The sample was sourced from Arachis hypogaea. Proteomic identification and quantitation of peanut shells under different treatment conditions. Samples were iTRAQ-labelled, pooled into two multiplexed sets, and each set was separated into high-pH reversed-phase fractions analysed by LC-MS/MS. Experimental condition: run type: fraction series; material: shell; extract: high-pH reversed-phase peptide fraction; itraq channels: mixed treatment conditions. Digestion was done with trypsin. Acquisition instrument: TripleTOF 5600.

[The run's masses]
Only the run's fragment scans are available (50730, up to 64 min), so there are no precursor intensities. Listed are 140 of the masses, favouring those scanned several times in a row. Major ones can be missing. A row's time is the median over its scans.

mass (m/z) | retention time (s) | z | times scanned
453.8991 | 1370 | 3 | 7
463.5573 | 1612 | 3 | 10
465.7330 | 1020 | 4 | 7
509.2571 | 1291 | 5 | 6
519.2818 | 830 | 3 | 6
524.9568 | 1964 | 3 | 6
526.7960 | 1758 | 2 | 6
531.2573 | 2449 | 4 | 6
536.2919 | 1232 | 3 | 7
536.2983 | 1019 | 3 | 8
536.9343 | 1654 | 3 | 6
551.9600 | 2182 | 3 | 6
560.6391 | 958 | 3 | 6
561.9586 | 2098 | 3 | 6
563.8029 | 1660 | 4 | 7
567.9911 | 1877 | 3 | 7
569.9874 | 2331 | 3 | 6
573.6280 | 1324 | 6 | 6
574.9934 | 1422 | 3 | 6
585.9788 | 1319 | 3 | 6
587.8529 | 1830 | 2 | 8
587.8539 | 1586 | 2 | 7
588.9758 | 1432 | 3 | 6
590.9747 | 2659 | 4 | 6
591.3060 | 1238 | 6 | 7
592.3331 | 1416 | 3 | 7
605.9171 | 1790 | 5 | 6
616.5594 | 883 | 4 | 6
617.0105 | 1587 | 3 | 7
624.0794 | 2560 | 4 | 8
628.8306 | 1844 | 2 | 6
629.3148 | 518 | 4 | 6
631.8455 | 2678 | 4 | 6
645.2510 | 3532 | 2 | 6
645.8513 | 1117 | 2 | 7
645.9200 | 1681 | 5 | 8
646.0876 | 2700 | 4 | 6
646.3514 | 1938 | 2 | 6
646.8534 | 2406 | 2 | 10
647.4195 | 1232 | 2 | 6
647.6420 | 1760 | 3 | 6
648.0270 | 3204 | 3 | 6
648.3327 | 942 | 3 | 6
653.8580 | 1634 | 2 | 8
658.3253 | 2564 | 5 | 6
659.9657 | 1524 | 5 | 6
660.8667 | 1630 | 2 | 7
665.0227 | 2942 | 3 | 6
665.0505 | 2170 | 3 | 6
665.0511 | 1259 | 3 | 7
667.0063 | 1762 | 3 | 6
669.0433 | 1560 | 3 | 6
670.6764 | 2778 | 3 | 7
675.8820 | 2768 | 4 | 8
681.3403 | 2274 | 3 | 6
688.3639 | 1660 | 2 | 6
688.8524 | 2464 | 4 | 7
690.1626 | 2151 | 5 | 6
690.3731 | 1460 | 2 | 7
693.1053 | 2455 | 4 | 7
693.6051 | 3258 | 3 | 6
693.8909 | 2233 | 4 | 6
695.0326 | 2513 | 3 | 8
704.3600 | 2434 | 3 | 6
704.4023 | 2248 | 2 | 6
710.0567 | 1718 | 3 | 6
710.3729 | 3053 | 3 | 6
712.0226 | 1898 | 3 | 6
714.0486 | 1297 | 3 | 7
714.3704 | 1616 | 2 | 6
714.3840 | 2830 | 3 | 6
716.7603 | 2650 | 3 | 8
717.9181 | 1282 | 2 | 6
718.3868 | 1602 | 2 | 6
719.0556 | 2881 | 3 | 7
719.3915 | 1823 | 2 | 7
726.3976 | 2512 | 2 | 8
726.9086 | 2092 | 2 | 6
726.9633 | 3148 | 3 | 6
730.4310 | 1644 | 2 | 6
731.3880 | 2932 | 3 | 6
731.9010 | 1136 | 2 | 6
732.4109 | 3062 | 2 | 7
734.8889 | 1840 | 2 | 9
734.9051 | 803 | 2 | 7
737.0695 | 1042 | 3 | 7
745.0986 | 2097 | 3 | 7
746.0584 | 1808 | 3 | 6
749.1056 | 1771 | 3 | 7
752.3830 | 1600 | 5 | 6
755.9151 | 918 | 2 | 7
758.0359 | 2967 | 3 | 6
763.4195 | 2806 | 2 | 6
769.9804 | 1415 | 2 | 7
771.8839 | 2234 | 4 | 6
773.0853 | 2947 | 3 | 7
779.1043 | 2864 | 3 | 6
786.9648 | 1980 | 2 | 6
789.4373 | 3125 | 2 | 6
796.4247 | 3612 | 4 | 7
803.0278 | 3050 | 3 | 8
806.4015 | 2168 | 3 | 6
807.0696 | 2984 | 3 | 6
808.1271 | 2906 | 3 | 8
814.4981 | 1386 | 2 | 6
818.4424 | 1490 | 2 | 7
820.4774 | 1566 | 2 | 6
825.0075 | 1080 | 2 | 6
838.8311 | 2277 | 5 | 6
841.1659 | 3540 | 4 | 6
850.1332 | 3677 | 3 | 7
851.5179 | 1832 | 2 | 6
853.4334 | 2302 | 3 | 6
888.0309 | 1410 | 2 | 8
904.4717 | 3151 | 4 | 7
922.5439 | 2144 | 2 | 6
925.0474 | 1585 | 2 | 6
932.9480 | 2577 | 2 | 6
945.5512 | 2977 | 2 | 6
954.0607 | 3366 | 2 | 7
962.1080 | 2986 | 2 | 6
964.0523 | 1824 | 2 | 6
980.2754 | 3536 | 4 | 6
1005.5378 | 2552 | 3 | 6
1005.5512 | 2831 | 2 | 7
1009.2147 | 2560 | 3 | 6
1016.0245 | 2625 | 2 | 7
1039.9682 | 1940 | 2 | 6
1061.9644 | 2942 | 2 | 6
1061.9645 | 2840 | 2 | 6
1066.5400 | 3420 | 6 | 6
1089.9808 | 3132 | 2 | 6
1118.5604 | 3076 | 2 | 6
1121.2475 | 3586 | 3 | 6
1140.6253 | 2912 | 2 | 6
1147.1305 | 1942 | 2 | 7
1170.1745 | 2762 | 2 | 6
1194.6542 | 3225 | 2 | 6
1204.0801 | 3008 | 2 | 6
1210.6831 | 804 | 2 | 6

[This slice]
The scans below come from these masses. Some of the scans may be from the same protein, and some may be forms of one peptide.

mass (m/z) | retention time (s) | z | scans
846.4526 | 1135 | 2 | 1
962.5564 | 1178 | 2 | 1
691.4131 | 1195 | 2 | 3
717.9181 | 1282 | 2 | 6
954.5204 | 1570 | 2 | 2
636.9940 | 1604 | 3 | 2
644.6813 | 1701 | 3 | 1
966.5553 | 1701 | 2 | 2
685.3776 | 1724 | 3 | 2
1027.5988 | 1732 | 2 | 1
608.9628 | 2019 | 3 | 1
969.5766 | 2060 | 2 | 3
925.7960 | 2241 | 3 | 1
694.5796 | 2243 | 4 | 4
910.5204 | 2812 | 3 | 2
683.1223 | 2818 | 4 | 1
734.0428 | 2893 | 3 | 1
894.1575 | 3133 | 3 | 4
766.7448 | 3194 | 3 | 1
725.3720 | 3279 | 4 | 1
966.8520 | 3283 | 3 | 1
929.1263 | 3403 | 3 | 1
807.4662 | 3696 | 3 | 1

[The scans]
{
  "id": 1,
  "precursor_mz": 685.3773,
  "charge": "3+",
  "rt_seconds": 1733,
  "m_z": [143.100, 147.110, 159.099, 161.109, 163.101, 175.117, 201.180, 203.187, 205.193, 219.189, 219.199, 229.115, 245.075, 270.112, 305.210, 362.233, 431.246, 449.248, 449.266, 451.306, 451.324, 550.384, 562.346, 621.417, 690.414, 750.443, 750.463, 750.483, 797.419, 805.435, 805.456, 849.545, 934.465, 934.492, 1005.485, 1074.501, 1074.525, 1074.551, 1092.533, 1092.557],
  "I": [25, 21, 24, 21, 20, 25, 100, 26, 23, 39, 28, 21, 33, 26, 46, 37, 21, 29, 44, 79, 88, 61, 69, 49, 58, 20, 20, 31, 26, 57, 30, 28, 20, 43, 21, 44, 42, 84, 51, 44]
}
Ranked matches:
#1 [iTRAQ8plex]-GSLQDEASIVEAVK[iTRAQ8plex] | 0.99
Protein: NmrA-like domain-containing protein (Ahy_B03g068101, A0A445A8N6)
Marked peaks:
m/z 451.324: y1
m/z 550.384: y2
m/z 621.417: y3
m/z 750.463: y4
m/z 849.545: y5
m/z 362.233: b1
m/z 449.266: b2
m/z 562.346: b3
m/z 690.414: b4
m/z 805.435: b5
m/z 934.465: b6
m/z 1092.557: b8
m/z 1074.525: b8-H2O
m/z 305.210: cleaved tag

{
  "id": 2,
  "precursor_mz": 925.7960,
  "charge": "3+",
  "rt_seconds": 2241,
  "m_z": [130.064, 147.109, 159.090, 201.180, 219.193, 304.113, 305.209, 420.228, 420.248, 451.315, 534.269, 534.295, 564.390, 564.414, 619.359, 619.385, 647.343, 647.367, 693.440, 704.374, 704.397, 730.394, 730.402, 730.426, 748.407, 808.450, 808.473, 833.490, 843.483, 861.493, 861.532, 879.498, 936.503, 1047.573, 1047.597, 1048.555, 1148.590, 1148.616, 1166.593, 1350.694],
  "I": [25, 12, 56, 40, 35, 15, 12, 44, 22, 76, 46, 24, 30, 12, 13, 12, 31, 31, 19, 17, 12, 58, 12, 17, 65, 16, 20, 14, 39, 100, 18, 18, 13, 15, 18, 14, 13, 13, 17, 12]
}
Ranked matches:
#1 [iTRAQ8plex]-DNLTLWTSDMQDDGADEIK[iTRAQ8plex] | 0.99
Protein: 14-3-3 domain-containing protein (Ahy_A07g033487, A0A445C9D4)
Marked peaks:
m/z 451.315: y1
m/z 564.390: y2
m/z 693.440: y3
m/z 808.473: y4
m/z 879.498: y5
m/z 1166.593: y8
m/z 534.269: b2
m/z 647.367: b3
m/z 748.407: b4
m/z 861.493: b5
m/z 1047.573: b6
m/z 1148.616: b7
m/z 1350.694: b9
m/z 1148.590: y8-H2O
m/z 730.402: b4-H2O
m/z 843.483: b5-H2O
m/z 619.359: a3
m/z 304.113: internal TSD
m/z 159.090: imm W
m/z 305.209: cleaved tag

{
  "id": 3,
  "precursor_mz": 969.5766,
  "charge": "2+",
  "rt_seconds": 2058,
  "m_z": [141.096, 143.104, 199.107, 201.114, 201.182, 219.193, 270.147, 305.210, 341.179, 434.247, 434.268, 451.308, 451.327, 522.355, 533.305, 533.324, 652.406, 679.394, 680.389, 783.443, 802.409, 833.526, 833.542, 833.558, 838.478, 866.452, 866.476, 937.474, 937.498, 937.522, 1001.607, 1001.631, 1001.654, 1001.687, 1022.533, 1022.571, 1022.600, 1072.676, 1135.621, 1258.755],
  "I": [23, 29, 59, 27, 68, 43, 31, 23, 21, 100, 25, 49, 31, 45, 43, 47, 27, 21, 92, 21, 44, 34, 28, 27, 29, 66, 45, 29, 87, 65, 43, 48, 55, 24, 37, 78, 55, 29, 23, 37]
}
Ranked matches:
#1 [iTRAQ8plex]-EVFWAPAPLTAK[iTRAQ8plex] | 0.99
Protein: Uncharacterized protein (Ahy_A01g000346, A0A445EJZ3)
Marked peaks:
m/z 451.327: y1
m/z 522.355: y2
m/z 833.542: y5
m/z 1001.631: y7
m/z 1072.676: y8
m/z 1258.755: y9
m/z 434.247: b1
m/z 533.324: b2
m/z 680.389: b3
m/z 866.476: b4
m/z 937.498: b5
m/z 652.406: a3
m/z 838.478: a4

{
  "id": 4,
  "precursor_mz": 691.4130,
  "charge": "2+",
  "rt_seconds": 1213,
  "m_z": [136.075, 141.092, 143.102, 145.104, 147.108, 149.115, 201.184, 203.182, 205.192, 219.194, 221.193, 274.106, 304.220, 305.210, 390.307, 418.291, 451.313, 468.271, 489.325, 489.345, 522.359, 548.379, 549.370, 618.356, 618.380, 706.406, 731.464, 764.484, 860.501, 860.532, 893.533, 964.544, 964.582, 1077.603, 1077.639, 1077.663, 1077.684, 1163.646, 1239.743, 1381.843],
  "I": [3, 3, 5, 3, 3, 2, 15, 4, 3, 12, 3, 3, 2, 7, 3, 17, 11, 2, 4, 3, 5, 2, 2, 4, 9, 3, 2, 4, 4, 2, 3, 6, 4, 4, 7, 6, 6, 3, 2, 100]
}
Ranked matches:
#1 [iTRAQ8plex]-IANVNDK[iTRAQ8plex] | 0.60
Marked peaks:
m/z 451.313: y1
m/z 964.544: y6
m/z 418.291: b1
m/z 489.325: b2
m/z 390.307: a1

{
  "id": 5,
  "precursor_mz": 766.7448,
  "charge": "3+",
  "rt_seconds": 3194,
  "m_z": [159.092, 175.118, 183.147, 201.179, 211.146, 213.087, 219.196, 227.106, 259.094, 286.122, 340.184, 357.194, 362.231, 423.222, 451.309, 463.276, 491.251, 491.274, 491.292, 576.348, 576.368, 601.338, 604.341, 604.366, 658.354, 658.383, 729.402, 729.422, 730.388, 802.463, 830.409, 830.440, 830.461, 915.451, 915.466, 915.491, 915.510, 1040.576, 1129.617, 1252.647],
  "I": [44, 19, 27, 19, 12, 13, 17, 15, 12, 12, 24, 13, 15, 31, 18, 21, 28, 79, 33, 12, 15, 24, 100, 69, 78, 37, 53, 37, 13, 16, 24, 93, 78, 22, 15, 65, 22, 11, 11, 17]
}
Ranked matches:
#1 [iTRAQ8plex]-GEIPEPIETLWAGPMVVR | 0.99
Protein: S1 motif domain-containing protein (Ahy_B08g088987, A0A444XWG2)
Marked peaks:
m/z 175.118: y1
m/z 601.338: y5
m/z 658.383: y6
m/z 729.402: y7
m/z 915.491: y8
m/z 1129.617: y10
m/z 362.231: b1
m/z 491.274: b2
m/z 604.366: b3
m/z 830.461: b5
m/z 1040.576: b7
m/z 463.276: a2
m/z 576.368: a3
m/z 802.463: a5
m/z 286.122: internal GPM
m/z 340.184: internal EIP
m/z 159.092: imm W

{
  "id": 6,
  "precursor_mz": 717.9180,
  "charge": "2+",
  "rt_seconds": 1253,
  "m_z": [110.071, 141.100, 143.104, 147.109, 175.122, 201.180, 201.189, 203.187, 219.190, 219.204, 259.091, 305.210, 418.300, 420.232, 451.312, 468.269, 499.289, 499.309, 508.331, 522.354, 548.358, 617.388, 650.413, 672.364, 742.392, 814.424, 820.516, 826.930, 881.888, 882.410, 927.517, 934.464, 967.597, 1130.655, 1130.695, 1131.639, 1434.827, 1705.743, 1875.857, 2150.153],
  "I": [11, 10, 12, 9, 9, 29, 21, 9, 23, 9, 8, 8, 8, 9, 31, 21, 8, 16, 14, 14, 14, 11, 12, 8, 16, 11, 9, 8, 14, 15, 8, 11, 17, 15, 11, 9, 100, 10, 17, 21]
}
Ranked matches:
#1 [iTRAQ8plex]-YFGAAIGK[iTRAQ8plex] | 0.99
Protein: Proteasome subunit alpha type (Ahy_A10g047187, A0A445B1X8)
Marked peaks:
m/z 451.312: y1
m/z 508.331: y2
m/z 820.516: y6
m/z 967.597: y7
m/z 468.269: b1
m/z 672.364: b3
m/z 814.424: b5
m/z 927.517: b6
m/z 305.210: cleaved tag

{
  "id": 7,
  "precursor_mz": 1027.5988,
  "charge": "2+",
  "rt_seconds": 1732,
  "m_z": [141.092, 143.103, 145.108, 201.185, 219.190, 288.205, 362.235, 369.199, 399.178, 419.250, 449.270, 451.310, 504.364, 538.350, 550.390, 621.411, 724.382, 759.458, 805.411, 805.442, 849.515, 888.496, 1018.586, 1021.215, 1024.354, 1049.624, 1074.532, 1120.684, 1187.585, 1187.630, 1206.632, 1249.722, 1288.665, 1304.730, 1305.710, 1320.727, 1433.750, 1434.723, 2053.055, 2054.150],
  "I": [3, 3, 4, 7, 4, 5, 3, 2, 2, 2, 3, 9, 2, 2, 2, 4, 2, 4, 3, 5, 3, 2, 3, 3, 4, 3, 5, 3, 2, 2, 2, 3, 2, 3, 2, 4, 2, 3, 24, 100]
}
The same neutral mass as scan 1, at another charge and at about the same time. Shared peaks include that scan's b1, b2, b5, y2 and y3.
Ranked matches:
#1 [iTRAQ8plex]-GSLQDEASIVEAVK[iTRAQ8plex] | 0.99
Protein: NmrA-like domain-containing protein (Ahy_B03g068101, A0A445A8N6)
Marked peaks:
m/z 451.310: y1
m/z 550.390: y2
m/z 621.411: y3
m/z 1120.684: y8
m/z 1249.722: y9
m/z 362.235: b1
m/z 449.270: b2
m/z 805.442: b5
m/z 1433.750: b11
m/z 1074.532: b8-H2O
m/z 1187.630: b9-H2O
m/z 1018.586: parent-H2O 2+
m/z 2054.150: parent

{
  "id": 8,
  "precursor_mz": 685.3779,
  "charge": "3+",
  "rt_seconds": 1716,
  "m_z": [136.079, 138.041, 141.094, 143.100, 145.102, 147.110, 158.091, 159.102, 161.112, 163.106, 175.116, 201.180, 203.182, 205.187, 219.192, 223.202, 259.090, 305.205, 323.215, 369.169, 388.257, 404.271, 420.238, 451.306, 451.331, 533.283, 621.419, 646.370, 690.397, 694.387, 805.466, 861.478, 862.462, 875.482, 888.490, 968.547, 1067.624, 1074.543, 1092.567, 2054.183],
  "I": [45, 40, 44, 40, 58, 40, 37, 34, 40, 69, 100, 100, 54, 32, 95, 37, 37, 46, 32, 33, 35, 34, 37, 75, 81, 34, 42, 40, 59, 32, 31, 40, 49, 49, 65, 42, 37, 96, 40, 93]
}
The same precursor as scan 1 and at about the same time. Shared peaks include that scan's b4, b8 and y3.
Ranked matches:
#1 [iTRAQ8plex]-GSLQDEASIVEAVK[iTRAQ8plex] | 0.60
Protein: NmrA-like domain-containing protein (Ahy_B03g068101, A0A445A8N6), if the peptide is right
Marked peaks:
m/z 621.419: y3
m/z 690.397: b4
m/z 1092.567: b8
m/z 1074.543: b8-H2O

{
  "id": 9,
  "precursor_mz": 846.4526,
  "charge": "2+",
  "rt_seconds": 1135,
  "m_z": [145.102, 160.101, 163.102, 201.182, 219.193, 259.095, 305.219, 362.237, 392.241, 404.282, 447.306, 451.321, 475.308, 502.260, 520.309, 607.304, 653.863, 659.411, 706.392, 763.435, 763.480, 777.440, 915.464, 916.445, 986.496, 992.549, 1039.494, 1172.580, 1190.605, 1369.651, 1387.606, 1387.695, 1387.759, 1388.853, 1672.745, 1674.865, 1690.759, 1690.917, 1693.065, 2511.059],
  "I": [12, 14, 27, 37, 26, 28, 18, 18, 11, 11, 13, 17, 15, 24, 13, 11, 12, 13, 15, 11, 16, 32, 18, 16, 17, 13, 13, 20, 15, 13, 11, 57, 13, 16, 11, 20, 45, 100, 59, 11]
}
Ranked matches:
#1 [iTRAQ8plex]-SQSVAPPQWTMR | 0.90
Protein: Exocyst complex component Sec3 PIP2-binding N-terminal domain-containing protein (Ahy_B06g086057, A0A444YWN3)
Marked peaks:
m/z 915.464: y7
m/z 986.496: y8
m/z 1172.580: y10
m/z 392.241: b1
m/z 520.309: b2
m/z 706.392: b4
m/z 777.440: b5

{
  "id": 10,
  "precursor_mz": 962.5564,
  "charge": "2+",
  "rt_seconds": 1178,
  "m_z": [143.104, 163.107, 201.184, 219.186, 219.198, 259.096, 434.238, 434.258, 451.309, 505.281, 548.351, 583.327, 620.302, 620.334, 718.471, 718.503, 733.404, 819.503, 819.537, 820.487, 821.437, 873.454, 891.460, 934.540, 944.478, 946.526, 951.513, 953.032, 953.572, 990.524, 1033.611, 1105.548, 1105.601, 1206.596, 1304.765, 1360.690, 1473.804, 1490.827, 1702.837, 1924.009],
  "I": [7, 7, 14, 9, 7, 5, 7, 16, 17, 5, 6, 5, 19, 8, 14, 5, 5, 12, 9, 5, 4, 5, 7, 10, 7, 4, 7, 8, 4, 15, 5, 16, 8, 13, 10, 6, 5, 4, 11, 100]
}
Ranked matches:
#1 [iTRAQ8plex]-EADLSAVDTPGIK[iTRAQ8plex] | 0.99
Protein: Uncharacterized protein (Ahy_A04g018106, A0A445DCW0)
Marked peaks:
m/z 451.309: y1
m/z 718.471: y4
m/z 819.537: y5
m/z 934.540: y6
m/z 1033.611: y7
m/z 1304.765: y10
m/z 1490.827: y12
m/z 434.258: b1
m/z 505.281: b2
m/z 733.404: b4
m/z 891.460: b6
m/z 990.524: b7
m/z 1105.548: b8
m/z 1206.596: b9
m/z 1360.690: b11
m/z 1473.804: y12-NH3
m/z 873.454: b6-H2O

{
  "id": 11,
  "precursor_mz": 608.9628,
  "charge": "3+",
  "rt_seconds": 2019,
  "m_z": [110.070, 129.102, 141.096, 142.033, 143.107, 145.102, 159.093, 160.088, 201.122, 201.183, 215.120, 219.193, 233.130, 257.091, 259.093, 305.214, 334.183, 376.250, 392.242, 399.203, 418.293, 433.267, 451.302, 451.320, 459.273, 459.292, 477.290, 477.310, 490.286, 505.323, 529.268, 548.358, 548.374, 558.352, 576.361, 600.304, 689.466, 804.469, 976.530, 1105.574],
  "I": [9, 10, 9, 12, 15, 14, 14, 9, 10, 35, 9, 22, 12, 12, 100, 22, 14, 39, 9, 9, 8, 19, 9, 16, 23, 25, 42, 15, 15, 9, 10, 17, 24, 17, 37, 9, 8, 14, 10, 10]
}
Ranked matches:
#1 [iTRAQ8plex]-SLLSEFEDAPQER | 0.90
Protein: Uncharacterized protein (Ahy_A04g018106, A0A445DCW0)
Marked peaks:
m/z 529.268: y4
m/z 600.304: y5
m/z 392.242: b1
m/z 505.323: b2
m/z 305.214: cleaved tag

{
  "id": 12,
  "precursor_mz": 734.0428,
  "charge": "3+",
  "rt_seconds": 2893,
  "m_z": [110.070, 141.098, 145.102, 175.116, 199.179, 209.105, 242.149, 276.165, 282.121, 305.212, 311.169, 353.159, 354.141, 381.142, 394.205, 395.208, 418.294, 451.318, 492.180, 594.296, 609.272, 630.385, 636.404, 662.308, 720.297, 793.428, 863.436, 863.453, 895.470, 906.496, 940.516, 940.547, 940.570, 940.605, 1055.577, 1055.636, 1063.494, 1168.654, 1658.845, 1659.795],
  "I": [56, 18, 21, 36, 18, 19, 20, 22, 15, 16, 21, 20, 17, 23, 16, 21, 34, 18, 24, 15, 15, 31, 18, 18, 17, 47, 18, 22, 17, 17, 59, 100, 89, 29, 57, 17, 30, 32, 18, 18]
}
Ranked matches:
#1 [iTRAQ8plex]-EETQAMSAAALAGLFETR | 0.90
Protein: C2 domain-containing protein (Ahy_B10g102136, A0A444X1A4)
Marked peaks:
m/z 175.116: y1
m/z 276.165: y2
m/z 793.428: y7
m/z 906.496: y8
m/z 863.436: b5
m/z 1063.494: b7-H2O
m/z 305.212: cleaved tag

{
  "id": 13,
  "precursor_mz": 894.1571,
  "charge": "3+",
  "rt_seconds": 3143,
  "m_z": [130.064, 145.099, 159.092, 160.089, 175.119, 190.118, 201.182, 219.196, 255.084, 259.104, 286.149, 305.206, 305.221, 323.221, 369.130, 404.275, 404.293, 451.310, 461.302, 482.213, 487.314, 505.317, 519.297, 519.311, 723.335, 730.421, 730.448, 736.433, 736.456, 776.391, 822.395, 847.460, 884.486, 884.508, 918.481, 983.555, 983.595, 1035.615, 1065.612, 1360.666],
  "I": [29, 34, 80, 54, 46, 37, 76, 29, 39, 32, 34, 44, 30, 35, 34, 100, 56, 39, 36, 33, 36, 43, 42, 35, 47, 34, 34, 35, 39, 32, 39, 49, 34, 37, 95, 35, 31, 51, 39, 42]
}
Ranked matches:
#1 [iTRAQ8plex]-VN[Deamidated]AEGAALQGSGWVWLGLDK[iTRAQ8plex] | 0.70
Protein: Superoxide dismutase (Ahy_B10g104164, A0A444X4W6), if the peptide is right
Marked peaks:
m/z 451.310: y1
m/z 736.456: y4
m/z 1035.615: y6
m/z 404.275: b1
m/z 519.311: b2
m/z 847.460: b6
m/z 918.481: b7
m/z 159.092: imm W

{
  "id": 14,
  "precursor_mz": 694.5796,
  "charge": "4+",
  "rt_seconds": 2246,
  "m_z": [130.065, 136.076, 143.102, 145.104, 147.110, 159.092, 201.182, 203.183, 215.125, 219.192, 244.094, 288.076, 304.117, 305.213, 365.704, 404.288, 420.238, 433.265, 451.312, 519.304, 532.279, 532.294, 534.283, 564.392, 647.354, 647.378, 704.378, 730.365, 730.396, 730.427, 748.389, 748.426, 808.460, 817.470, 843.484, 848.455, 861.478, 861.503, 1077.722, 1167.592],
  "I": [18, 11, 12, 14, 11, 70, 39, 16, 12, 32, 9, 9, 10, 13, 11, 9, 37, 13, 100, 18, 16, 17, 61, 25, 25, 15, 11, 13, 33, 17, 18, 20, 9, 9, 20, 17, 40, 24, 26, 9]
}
The same neutral mass as scan 2, in a different charge state and at about the same time. The peaks in common include scan 2's b3, b5, y1, y2 and y4.
Ranked matches:
#1 [iTRAQ8plex]-DNLTLWTSDMQDDGADEIK[iTRAQ8plex] | 0.90
Protein: 14-3-3 domain-containing protein (Ahy_A07g033487, A0A445C9D4)
Marked peaks:
m/z 451.312: y1
m/z 564.392: y2
m/z 808.460: y4
m/z 420.238: b1
m/z 534.283: b2
m/z 647.378: b3
m/z 748.426: b4
m/z 861.503: b5
m/z 730.396: b4-H2O
m/z 843.484: b5-H2O
m/z 244.094: internal QD
m/z 159.092: imm W
m/z 305.213: cleaved tag

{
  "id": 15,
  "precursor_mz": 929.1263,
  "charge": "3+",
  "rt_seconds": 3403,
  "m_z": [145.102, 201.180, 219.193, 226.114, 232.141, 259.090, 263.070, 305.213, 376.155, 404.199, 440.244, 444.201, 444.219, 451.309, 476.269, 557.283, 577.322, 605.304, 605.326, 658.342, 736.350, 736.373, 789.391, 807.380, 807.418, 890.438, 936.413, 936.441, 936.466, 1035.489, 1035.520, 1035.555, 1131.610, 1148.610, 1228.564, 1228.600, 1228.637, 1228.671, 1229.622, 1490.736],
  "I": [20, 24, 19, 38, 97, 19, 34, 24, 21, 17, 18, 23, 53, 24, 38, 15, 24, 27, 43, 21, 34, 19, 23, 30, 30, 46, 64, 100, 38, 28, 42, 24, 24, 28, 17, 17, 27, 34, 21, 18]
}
Ranked matches:
#1 [iTRAQ8plex]-GNEMAEVLM[Oxidation]DFPQLTMTLPDGR | 0.99
Protein: V-type proton ATPase catalytic subunit A (Ahy_A04g021649, A0A445DLJ6)
Marked peaks:
m/z 232.141: y2
m/z 444.219: y4
m/z 658.342: y6
m/z 789.391: y7
m/z 890.438: y8
m/z 1228.637: y11
m/z 1490.736: y13
m/z 476.269: b2
m/z 605.326: b3
m/z 736.350: b4
m/z 936.441: b6
m/z 1035.520: b7
m/z 1148.610: b8
m/z 557.283: y10-H2O 2+
m/z 577.322: a3
m/z 263.070: internal M[Oxidation]D
m/z 376.155: internal LM[Oxidation]D
m/z 305.213: cleaved tag

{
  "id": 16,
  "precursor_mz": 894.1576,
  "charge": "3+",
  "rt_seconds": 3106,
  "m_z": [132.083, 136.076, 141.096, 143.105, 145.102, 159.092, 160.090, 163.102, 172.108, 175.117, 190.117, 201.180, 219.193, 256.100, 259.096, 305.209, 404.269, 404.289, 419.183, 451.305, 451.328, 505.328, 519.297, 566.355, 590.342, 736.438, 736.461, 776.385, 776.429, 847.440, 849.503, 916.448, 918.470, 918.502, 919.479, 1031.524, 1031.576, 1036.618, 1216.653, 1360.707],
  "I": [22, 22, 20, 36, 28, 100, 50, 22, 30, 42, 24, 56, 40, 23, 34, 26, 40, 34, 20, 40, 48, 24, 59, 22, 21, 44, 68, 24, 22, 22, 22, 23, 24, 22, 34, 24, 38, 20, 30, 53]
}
Ranked matches:
#1 [iTRAQ8plex]-VN[Deamidated]AEGAALQGSGWVWLGLDK[iTRAQ8plex] | 0.85
Protein: Superoxide dismutase (Ahy_B10g104164, A0A444X4W6)
Marked peaks:
m/z 566.355: y2
m/z 736.461: y4
m/z 404.289: b1
m/z 590.342: b3
m/z 847.440: b6
m/z 918.470: b7
m/z 1031.576: b8
m/z 1216.653: b10
m/z 1360.707: b12
m/z 159.092: imm W

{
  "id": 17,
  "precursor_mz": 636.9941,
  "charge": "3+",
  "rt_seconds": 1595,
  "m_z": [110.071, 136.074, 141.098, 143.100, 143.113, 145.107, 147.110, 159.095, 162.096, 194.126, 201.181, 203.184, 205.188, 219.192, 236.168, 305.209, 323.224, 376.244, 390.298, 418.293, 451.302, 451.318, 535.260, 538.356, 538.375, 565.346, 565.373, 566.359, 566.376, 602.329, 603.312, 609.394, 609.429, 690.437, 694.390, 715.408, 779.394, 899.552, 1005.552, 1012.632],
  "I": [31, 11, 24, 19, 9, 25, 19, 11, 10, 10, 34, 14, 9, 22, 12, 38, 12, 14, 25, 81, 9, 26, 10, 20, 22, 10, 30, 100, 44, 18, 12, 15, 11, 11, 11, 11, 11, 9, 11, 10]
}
Ranked matches:
#1 [iTRAQ8plex]-AAQSLTDAMIPTTQR as its M+1 isotope | 0.25
#2 [iTRAQ8plex]-PMMGANDHSVNK[iTRAQ8plex] | 0.15
#3 [iTRAQ8plex]-AAQ[Deamidated]SLTDAMIPTTQR | 0.10
Protein: poly(A)-specific ribonuclease (Ahy_A06g026930, A0A445CM52), if the peptide is right
Marked peaks (best match):
m/z 602.329: y5
m/z 715.408: y6
m/z 376.244: b1

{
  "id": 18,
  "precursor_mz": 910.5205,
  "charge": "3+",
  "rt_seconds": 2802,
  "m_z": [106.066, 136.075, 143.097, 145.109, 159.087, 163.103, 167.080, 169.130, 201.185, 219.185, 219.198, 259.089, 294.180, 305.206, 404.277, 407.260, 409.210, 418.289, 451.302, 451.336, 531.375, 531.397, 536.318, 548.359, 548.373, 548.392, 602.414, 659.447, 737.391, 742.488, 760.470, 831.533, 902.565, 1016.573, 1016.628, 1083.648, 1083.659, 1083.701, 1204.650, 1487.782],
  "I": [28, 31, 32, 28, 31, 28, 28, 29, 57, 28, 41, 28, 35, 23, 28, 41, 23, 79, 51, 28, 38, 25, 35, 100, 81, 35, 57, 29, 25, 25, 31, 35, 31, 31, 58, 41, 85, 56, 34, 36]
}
Ranked matches:
#1 [iTRAQ8plex]-IIAGTAANMGIDVDPPVLEPK[iTRAQ8plex] | 0.90
Protein: Large ribosomal subunit protein uL11c (Ahy_B04g069011, A0A444ZBE5)
Marked peaks:
m/z 548.373: y2
m/z 1083.659: y7
m/z 418.289: b1
m/z 531.375: b2
m/z 602.414: b3
m/z 659.447: b4
m/z 760.470: b5
m/z 831.533: b6
m/z 902.565: b7
m/z 1204.650: b10
m/z 742.488: b5-H2O
m/z 294.180: internal PPV
m/z 407.260: internal PPVL

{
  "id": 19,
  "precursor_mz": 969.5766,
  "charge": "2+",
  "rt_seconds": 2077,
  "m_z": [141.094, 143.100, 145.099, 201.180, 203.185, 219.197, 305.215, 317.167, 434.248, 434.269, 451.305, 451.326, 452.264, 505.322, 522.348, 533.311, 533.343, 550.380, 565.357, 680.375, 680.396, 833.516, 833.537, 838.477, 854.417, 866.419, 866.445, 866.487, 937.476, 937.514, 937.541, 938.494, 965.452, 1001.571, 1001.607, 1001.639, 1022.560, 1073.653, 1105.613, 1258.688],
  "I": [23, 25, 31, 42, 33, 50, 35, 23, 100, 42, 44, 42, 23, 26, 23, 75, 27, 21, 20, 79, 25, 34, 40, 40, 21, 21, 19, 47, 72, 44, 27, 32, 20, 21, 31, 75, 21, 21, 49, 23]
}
Same precursor as scan 3 and at about the same time. Shared peaks include scan 3's b1, b3, b4, b5, y1, y2, y5 and y7.
Ranked matches:
#1 [iTRAQ8plex]-EVFWAPAPLTAK[iTRAQ8plex] | 0.99
Protein: Uncharacterized protein (Ahy_A01g000346, A0A445EJZ3)
Marked peaks:
m/z 451.326: y1
m/z 522.348: y2
m/z 833.537: y5
m/z 1001.639: y7
m/z 434.248: b1
m/z 680.396: b3
m/z 866.487: b4
m/z 937.514: b5
m/z 1105.613: b7
m/z 505.322: a2
m/z 838.477: a4
m/z 305.215: cleaved tag

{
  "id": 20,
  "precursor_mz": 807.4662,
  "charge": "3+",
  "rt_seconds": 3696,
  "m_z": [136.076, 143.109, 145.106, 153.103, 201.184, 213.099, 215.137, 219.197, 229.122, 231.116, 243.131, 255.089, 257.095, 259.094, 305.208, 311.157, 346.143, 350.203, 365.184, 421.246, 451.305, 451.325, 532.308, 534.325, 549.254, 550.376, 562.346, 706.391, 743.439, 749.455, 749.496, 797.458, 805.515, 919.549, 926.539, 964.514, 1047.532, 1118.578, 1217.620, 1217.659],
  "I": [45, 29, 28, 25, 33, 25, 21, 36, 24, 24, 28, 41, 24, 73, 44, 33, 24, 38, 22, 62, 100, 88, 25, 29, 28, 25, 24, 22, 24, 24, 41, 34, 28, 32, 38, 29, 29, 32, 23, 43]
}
Ranked matches:
#1 [iTRAQ8plex]-ELEELEAVLVELGLQK[iTRAQ8plex] | 0.90
Protein: Uncharacterized protein (Ahy_A01g000346, A0A445EJZ3)
Marked peaks:
m/z 451.325: y1
m/z 749.496: y4
m/z 1047.532: b6
m/z 1118.578: b7
m/z 1217.659: b8
m/z 562.346: y2-NH3
m/z 743.439: y11-NH3 2+

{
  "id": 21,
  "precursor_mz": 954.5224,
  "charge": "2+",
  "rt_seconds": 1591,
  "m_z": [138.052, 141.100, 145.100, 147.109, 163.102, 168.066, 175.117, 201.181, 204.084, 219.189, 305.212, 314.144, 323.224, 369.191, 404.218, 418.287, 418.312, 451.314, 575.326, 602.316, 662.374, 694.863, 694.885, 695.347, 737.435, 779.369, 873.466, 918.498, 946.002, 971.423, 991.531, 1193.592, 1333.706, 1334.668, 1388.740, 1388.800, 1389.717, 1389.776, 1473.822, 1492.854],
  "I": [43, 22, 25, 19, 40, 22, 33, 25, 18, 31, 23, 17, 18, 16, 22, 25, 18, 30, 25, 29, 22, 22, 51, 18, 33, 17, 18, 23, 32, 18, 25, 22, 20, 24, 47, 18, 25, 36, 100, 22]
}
Ranked matches:
#1 [iTRAQ8plex]-AAQSLTDAMIPTTQR | 0.90
Protein: poly(A)-specific ribonuclease (Ahy_A06g026930, A0A445CM52)
Marked peaks:
m/z 175.117: y1
m/z 404.218: y3
m/z 602.316: y5
m/z 662.374: b4
m/z 991.531: b7
m/z 1193.592: b9
m/z 946.002: parent-NH3 2+

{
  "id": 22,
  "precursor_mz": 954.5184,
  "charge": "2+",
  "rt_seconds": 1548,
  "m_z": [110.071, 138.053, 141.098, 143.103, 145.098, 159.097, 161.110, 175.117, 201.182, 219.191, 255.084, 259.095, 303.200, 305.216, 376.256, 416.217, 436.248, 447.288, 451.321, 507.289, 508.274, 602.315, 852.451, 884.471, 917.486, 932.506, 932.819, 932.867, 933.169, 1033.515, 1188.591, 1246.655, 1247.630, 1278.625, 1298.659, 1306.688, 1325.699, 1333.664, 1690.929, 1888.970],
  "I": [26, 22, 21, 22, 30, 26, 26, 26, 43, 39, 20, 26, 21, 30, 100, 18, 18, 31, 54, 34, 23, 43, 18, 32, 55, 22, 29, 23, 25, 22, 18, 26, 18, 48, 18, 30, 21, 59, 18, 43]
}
Ranked matches:
#1 [iTRAQ8plex]-AAQSLTDAMIPTTQR | 0.99
Protein: poly(A)-specific ribonuclease (Ahy_A06g026930, A0A445CM52)
Marked peaks:
m/z 175.117: y1
m/z 602.315: y5
m/z 917.486: y8
m/z 1246.655: y11
m/z 1333.664: y12
m/z 376.256: b1
m/z 447.288: b2
m/z 1306.688: b10

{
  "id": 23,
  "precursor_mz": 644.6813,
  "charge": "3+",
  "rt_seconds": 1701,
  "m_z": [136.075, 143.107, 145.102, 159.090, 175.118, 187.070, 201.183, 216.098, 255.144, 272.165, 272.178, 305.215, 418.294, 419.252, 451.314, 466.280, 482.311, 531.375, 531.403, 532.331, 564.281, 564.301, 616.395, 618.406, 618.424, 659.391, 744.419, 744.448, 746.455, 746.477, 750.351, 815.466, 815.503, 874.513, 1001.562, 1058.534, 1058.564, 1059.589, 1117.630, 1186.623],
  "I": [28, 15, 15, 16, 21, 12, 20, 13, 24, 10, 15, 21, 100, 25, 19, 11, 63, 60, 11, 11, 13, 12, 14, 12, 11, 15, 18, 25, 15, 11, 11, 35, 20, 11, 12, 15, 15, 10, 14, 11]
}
Ranked matches:
#1 [iTRAQ8plex]-ILSQQGGEAVYPLPR | 0.99
Protein: Uncharacterized protein (Ahy_Scaffold1g106888, A0A444WSZ1)
Marked peaks:
m/z 175.118: y1
m/z 482.311: y4
m/z 744.448: y6
m/z 815.466: y7
m/z 1058.564: y10
m/z 1186.623: y11
m/z 418.294: b1
m/z 531.375: b2
m/z 618.406: b3
m/z 746.477: b4
m/z 874.513: b5
m/z 1117.630: b8
m/z 255.144: y2-NH3
m/z 187.070: internal GE
m/z 216.098: internal SQ
m/z 136.075: imm Y
m/z 305.215: cleaved tag

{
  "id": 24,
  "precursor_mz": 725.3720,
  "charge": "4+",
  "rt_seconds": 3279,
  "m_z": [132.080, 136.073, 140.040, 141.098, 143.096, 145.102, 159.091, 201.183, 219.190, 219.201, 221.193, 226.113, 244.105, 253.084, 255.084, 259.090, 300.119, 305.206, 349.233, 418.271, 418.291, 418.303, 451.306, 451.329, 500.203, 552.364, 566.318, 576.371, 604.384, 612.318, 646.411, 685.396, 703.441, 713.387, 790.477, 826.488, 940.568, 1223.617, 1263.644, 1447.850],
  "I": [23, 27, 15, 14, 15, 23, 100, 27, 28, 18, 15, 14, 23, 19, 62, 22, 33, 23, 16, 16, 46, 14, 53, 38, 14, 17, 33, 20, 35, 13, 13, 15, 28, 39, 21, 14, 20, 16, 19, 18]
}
Ranked matches:
#1 [iTRAQ8plex]-LWVSASEEGWLLPSDAESWK[iTRAQ8plex] | 0.90
Protein: Enhancer of mRNA-decapping protein 4 WD40 repeat region domain-containing protein (Ahy_B01g051986, A0A445ANH3)
Marked peaks:
m/z 1223.617: y8
m/z 612.318: y8 2+
m/z 418.291: b1
m/z 604.384: b2
m/z 703.441: b3
m/z 790.477: b4
m/z 1263.644: b9
m/z 576.371: a2
m/z 300.119: internal PSD
m/z 159.091: imm W

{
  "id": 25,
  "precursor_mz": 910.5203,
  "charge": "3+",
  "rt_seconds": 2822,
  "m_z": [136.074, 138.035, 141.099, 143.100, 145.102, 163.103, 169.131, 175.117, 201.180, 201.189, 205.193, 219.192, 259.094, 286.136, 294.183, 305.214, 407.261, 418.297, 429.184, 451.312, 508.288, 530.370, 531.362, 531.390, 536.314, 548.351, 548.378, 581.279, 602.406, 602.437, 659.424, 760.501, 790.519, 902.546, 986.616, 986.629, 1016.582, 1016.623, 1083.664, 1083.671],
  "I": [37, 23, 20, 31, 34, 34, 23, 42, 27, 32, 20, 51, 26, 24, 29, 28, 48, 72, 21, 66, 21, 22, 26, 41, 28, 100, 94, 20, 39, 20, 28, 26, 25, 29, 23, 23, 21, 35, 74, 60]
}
The same precursor as scan 18 and at about the same time. The peaks in common include that scan's b1, b7, y2 and y7.
Ranked matches:
#1 [iTRAQ8plex]-IIAGTAANMGIDVDPPVLEPK[iTRAQ8plex] | 0.90
Protein: Large ribosomal subunit protein uL11c (Ahy_B04g069011, A0A444ZBE5)
Marked peaks:
m/z 451.312: y1
m/z 548.378: y2
m/z 986.616: y6
m/z 1083.671: y7
m/z 418.297: b1
m/z 531.390: b2
m/z 760.501: b5
m/z 902.546: b7
m/z 1016.623: b8
m/z 294.183: internal PPV
m/z 305.214: cleaved tag

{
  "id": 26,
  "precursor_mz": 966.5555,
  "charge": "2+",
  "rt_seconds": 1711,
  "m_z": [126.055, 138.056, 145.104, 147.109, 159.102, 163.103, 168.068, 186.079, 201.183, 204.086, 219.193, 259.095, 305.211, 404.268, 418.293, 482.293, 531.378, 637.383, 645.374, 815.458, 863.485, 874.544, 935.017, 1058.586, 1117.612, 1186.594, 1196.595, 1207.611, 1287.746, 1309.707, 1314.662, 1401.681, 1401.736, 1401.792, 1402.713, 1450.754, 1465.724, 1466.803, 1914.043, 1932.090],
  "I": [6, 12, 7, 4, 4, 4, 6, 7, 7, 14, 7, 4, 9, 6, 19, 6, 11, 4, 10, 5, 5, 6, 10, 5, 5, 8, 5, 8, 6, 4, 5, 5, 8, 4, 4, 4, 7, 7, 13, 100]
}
Same neutral mass as scan 23, in a different charge state and at about the same time. Shared peaks include that scan's b1, b2 and b8.
Ranked matches:
#1 [iTRAQ8plex]-ILSQQGGEAVYPLPR | 0.90
Protein: Uncharacterized protein (Ahy_Scaffold1g106888, A0A444WSZ1)
Marked peaks:
m/z 645.374: y5
m/z 1314.662: y12
m/z 1401.736: y13
m/z 418.293: b1
m/z 531.378: b2
m/z 874.544: b5
m/z 1117.612: b8
m/z 1287.746: b10
m/z 1932.090: parent
m/z 305.211: cleaved tag

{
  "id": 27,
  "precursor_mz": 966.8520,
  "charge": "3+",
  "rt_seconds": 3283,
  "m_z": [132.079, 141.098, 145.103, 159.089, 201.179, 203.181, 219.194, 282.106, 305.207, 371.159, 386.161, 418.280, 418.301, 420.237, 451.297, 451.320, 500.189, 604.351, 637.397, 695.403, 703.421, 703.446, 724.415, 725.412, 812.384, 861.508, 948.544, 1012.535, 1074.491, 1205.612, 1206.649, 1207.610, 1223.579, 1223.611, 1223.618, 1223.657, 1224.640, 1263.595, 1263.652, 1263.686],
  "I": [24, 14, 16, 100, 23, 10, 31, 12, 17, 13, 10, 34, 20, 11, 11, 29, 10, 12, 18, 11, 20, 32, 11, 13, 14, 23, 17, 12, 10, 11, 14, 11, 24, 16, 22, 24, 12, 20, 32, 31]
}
The same neutral mass as scan 24, in a different charge state and at about the same time. Recurring here: scan 24's b1, b3, b9 and y8.
Ranked matches:
#1 [iTRAQ8plex]-LWVSASEEGWLLPSDAESWK[iTRAQ8plex] | 0.99
Protein: Enhancer of mRNA-decapping protein 4 WD40 repeat region domain-containing protein (Ahy_B01g051986, A0A445ANH3)
Marked peaks:
m/z 451.320: y1
m/z 637.397: y2
m/z 1223.618: y8
m/z 725.412: y10 2+
m/z 418.301: b1
m/z 703.446: b3
m/z 861.508: b5
m/z 948.544: b6
m/z 1206.649: b8
m/z 1263.652: b9
m/z 1205.612: y8-H2O
m/z 371.159: internal PSDA
m/z 159.089: imm W

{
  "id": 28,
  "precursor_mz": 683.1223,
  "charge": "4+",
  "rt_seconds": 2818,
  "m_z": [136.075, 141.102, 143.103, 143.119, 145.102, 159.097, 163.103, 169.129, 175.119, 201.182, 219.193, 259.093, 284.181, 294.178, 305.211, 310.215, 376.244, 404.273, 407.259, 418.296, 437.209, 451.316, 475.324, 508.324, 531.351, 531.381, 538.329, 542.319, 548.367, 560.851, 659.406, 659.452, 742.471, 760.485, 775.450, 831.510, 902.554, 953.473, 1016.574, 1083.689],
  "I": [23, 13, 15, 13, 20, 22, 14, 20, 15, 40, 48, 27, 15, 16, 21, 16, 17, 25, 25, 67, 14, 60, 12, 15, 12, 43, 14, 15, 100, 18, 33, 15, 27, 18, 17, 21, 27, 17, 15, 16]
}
Same neutral mass as scan 25, at another charge and at about the same time. The peaks in common include scan 25's b1, b2, b5, b7, y1, y2 and y7.
Ranked matches:
#1 [iTRAQ8plex]-IIAGTAANMGIDVDPPVLEPK[iTRAQ8plex] | 0.90
Protein: Large ribosomal subunit protein uL11c (Ahy_B04g069011, A0A444ZBE5)
Marked peaks:
m/z 451.316: y1
m/z 548.367: y2
m/z 1083.689: y7
m/z 418.296: b1
m/z 531.381: b2
m/z 659.452: b4
m/z 760.485: b5
m/z 831.510: b6
m/z 902.554: b7
m/z 531.351: y2-NH3
m/z 659.406: y3-H2O
m/z 742.471: b5-H2O
m/z 294.178: internal PPV
m/z 305.211: cleaved tag

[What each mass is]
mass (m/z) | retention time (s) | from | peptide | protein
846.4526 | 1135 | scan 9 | [iTRAQ8plex]-SQSVAPPQWTMR | Exocyst complex component Sec3 PIP2-binding N-terminal domain-containing protein (A0A444YWN3)
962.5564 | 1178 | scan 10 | [iTRAQ8plex]-EADLSAVDTPGIK[iTRAQ8plex] | Uncharacterized protein (A0A445DCW0)
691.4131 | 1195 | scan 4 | [iTRAQ8plex]-IANVNDK[iTRAQ8plex] (uncertain) | -
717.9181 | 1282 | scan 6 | [iTRAQ8plex]-YFGAAIGK[iTRAQ8plex] | Proteasome subunit alpha type (A0A445B1X8)
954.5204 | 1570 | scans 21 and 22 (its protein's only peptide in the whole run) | [iTRAQ8plex]-AAQSLTDAMIPTTQR | poly(A)-specific ribonuclease (A0A445CM52) (rests on one peptide)
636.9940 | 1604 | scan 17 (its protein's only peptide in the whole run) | [iTRAQ8plex]-AAQSLTDAMIPTTQR as its M+1 isotope (only a guess) | poly(A)-specific ribonuclease (A0A445CM52), if the peptide is right (rests on one peptide)
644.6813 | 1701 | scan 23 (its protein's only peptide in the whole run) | [iTRAQ8plex]-ILSQQGGEAVYPLPR | Uncharacterized protein (A0A444WSZ1) (rests on one peptide)
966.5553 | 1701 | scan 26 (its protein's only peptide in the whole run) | [iTRAQ8plex]-ILSQQGGEAVYPLPR | Uncharacterized protein (A0A444WSZ1) (rests on one peptide)
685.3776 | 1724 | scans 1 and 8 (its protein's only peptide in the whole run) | [iTRAQ8plex]-GSLQDEASIVEAVK[iTRAQ8plex] | NmrA-like domain-containing protein (A0A445A8N6) (rests on one peptide)
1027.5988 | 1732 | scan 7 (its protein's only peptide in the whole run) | [iTRAQ8plex]-GSLQDEASIVEAVK[iTRAQ8plex] | NmrA-like domain-containing protein (A0A445A8N6) (rests on one peptide)
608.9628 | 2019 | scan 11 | [iTRAQ8plex]-SLLSEFEDAPQER | Uncharacterized protein (A0A445DCW0)
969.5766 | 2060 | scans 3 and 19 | [iTRAQ8plex]-EVFWAPAPLTAK[iTRAQ8plex] | Uncharacterized protein (A0A445EJZ3)
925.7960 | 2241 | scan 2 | [iTRAQ8plex]-DNLTLWTSDMQDDGADEIK[iTRAQ8plex] | 14-3-3 domain-containing protein (A0A445C9D4)
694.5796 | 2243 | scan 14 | [iTRAQ8plex]-DNLTLWTSDMQDDGADEIK[iTRAQ8plex] | 14-3-3 domain-containing protein (A0A445C9D4)
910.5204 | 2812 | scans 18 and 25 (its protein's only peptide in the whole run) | [iTRAQ8plex]-IIAGTAANMGIDVDPPVLEPK[iTRAQ8plex] | Large ribosomal subunit protein uL11c (A0A444ZBE5) (rests on one peptide)
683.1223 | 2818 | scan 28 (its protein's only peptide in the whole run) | [iTRAQ8plex]-IIAGTAANMGIDVDPPVLEPK[iTRAQ8plex] | Large ribosomal subunit protein uL11c (A0A444ZBE5) (rests on one peptide)
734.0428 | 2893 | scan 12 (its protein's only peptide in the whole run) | [iTRAQ8plex]-EETQAMSAAALAGLFETR | C2 domain-containing protein (A0A444X1A4) (rests on one peptide)
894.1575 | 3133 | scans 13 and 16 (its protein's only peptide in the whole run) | [iTRAQ8plex]-VN[Deamidated]AEGAALQGSGWVWLGLDK[iTRAQ8plex] | Superoxide dismutase (A0A444X4W6) (rests on one peptide)
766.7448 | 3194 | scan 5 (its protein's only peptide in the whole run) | [iTRAQ8plex]-GEIPEPIETLWAGPMVVR | S1 motif domain-containing protein (A0A444XWG2) (rests on one peptide)
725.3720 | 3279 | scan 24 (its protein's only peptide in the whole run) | [iTRAQ8plex]-LWVSASEEGWLLPSDAESWK[iTRAQ8plex] | Enhancer of mRNA-decapping protein 4 WD40 repeat region domain-containing protein (A0A445ANH3) (rests on one peptide)
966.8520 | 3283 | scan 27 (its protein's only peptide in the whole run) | [iTRAQ8plex]-LWVSASEEGWLLPSDAESWK[iTRAQ8plex] | Enhancer of mRNA-decapping protein 4 WD40 repeat region domain-containing protein (A0A445ANH3) (rests on one peptide)
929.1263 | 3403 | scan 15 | [iTRAQ8plex]-GNEMAEVLM[Oxidation]DFPQLTMTLPDGR | V-type proton ATPase catalytic subunit A (A0A445DLJ6)
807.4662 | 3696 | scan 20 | [iTRAQ8plex]-ELEELEAVLVELGLQK[iTRAQ8plex] | Uncharacterized protein (A0A445EJZ3)

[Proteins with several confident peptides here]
- Scans 3, 19 and 20: 2 peptides of Uncharacterized protein (Ahy_A01g000346, A0A445EJZ3). These scans cover residues 56-67 and 172-187 of its 322 residues.
- Scans 10 and 11: 2 peptides of Uncharacterized protein (Ahy_A04g018106, A0A445DCW0). These scans cover residues 51-63 and 357-369 of its 1033 residues.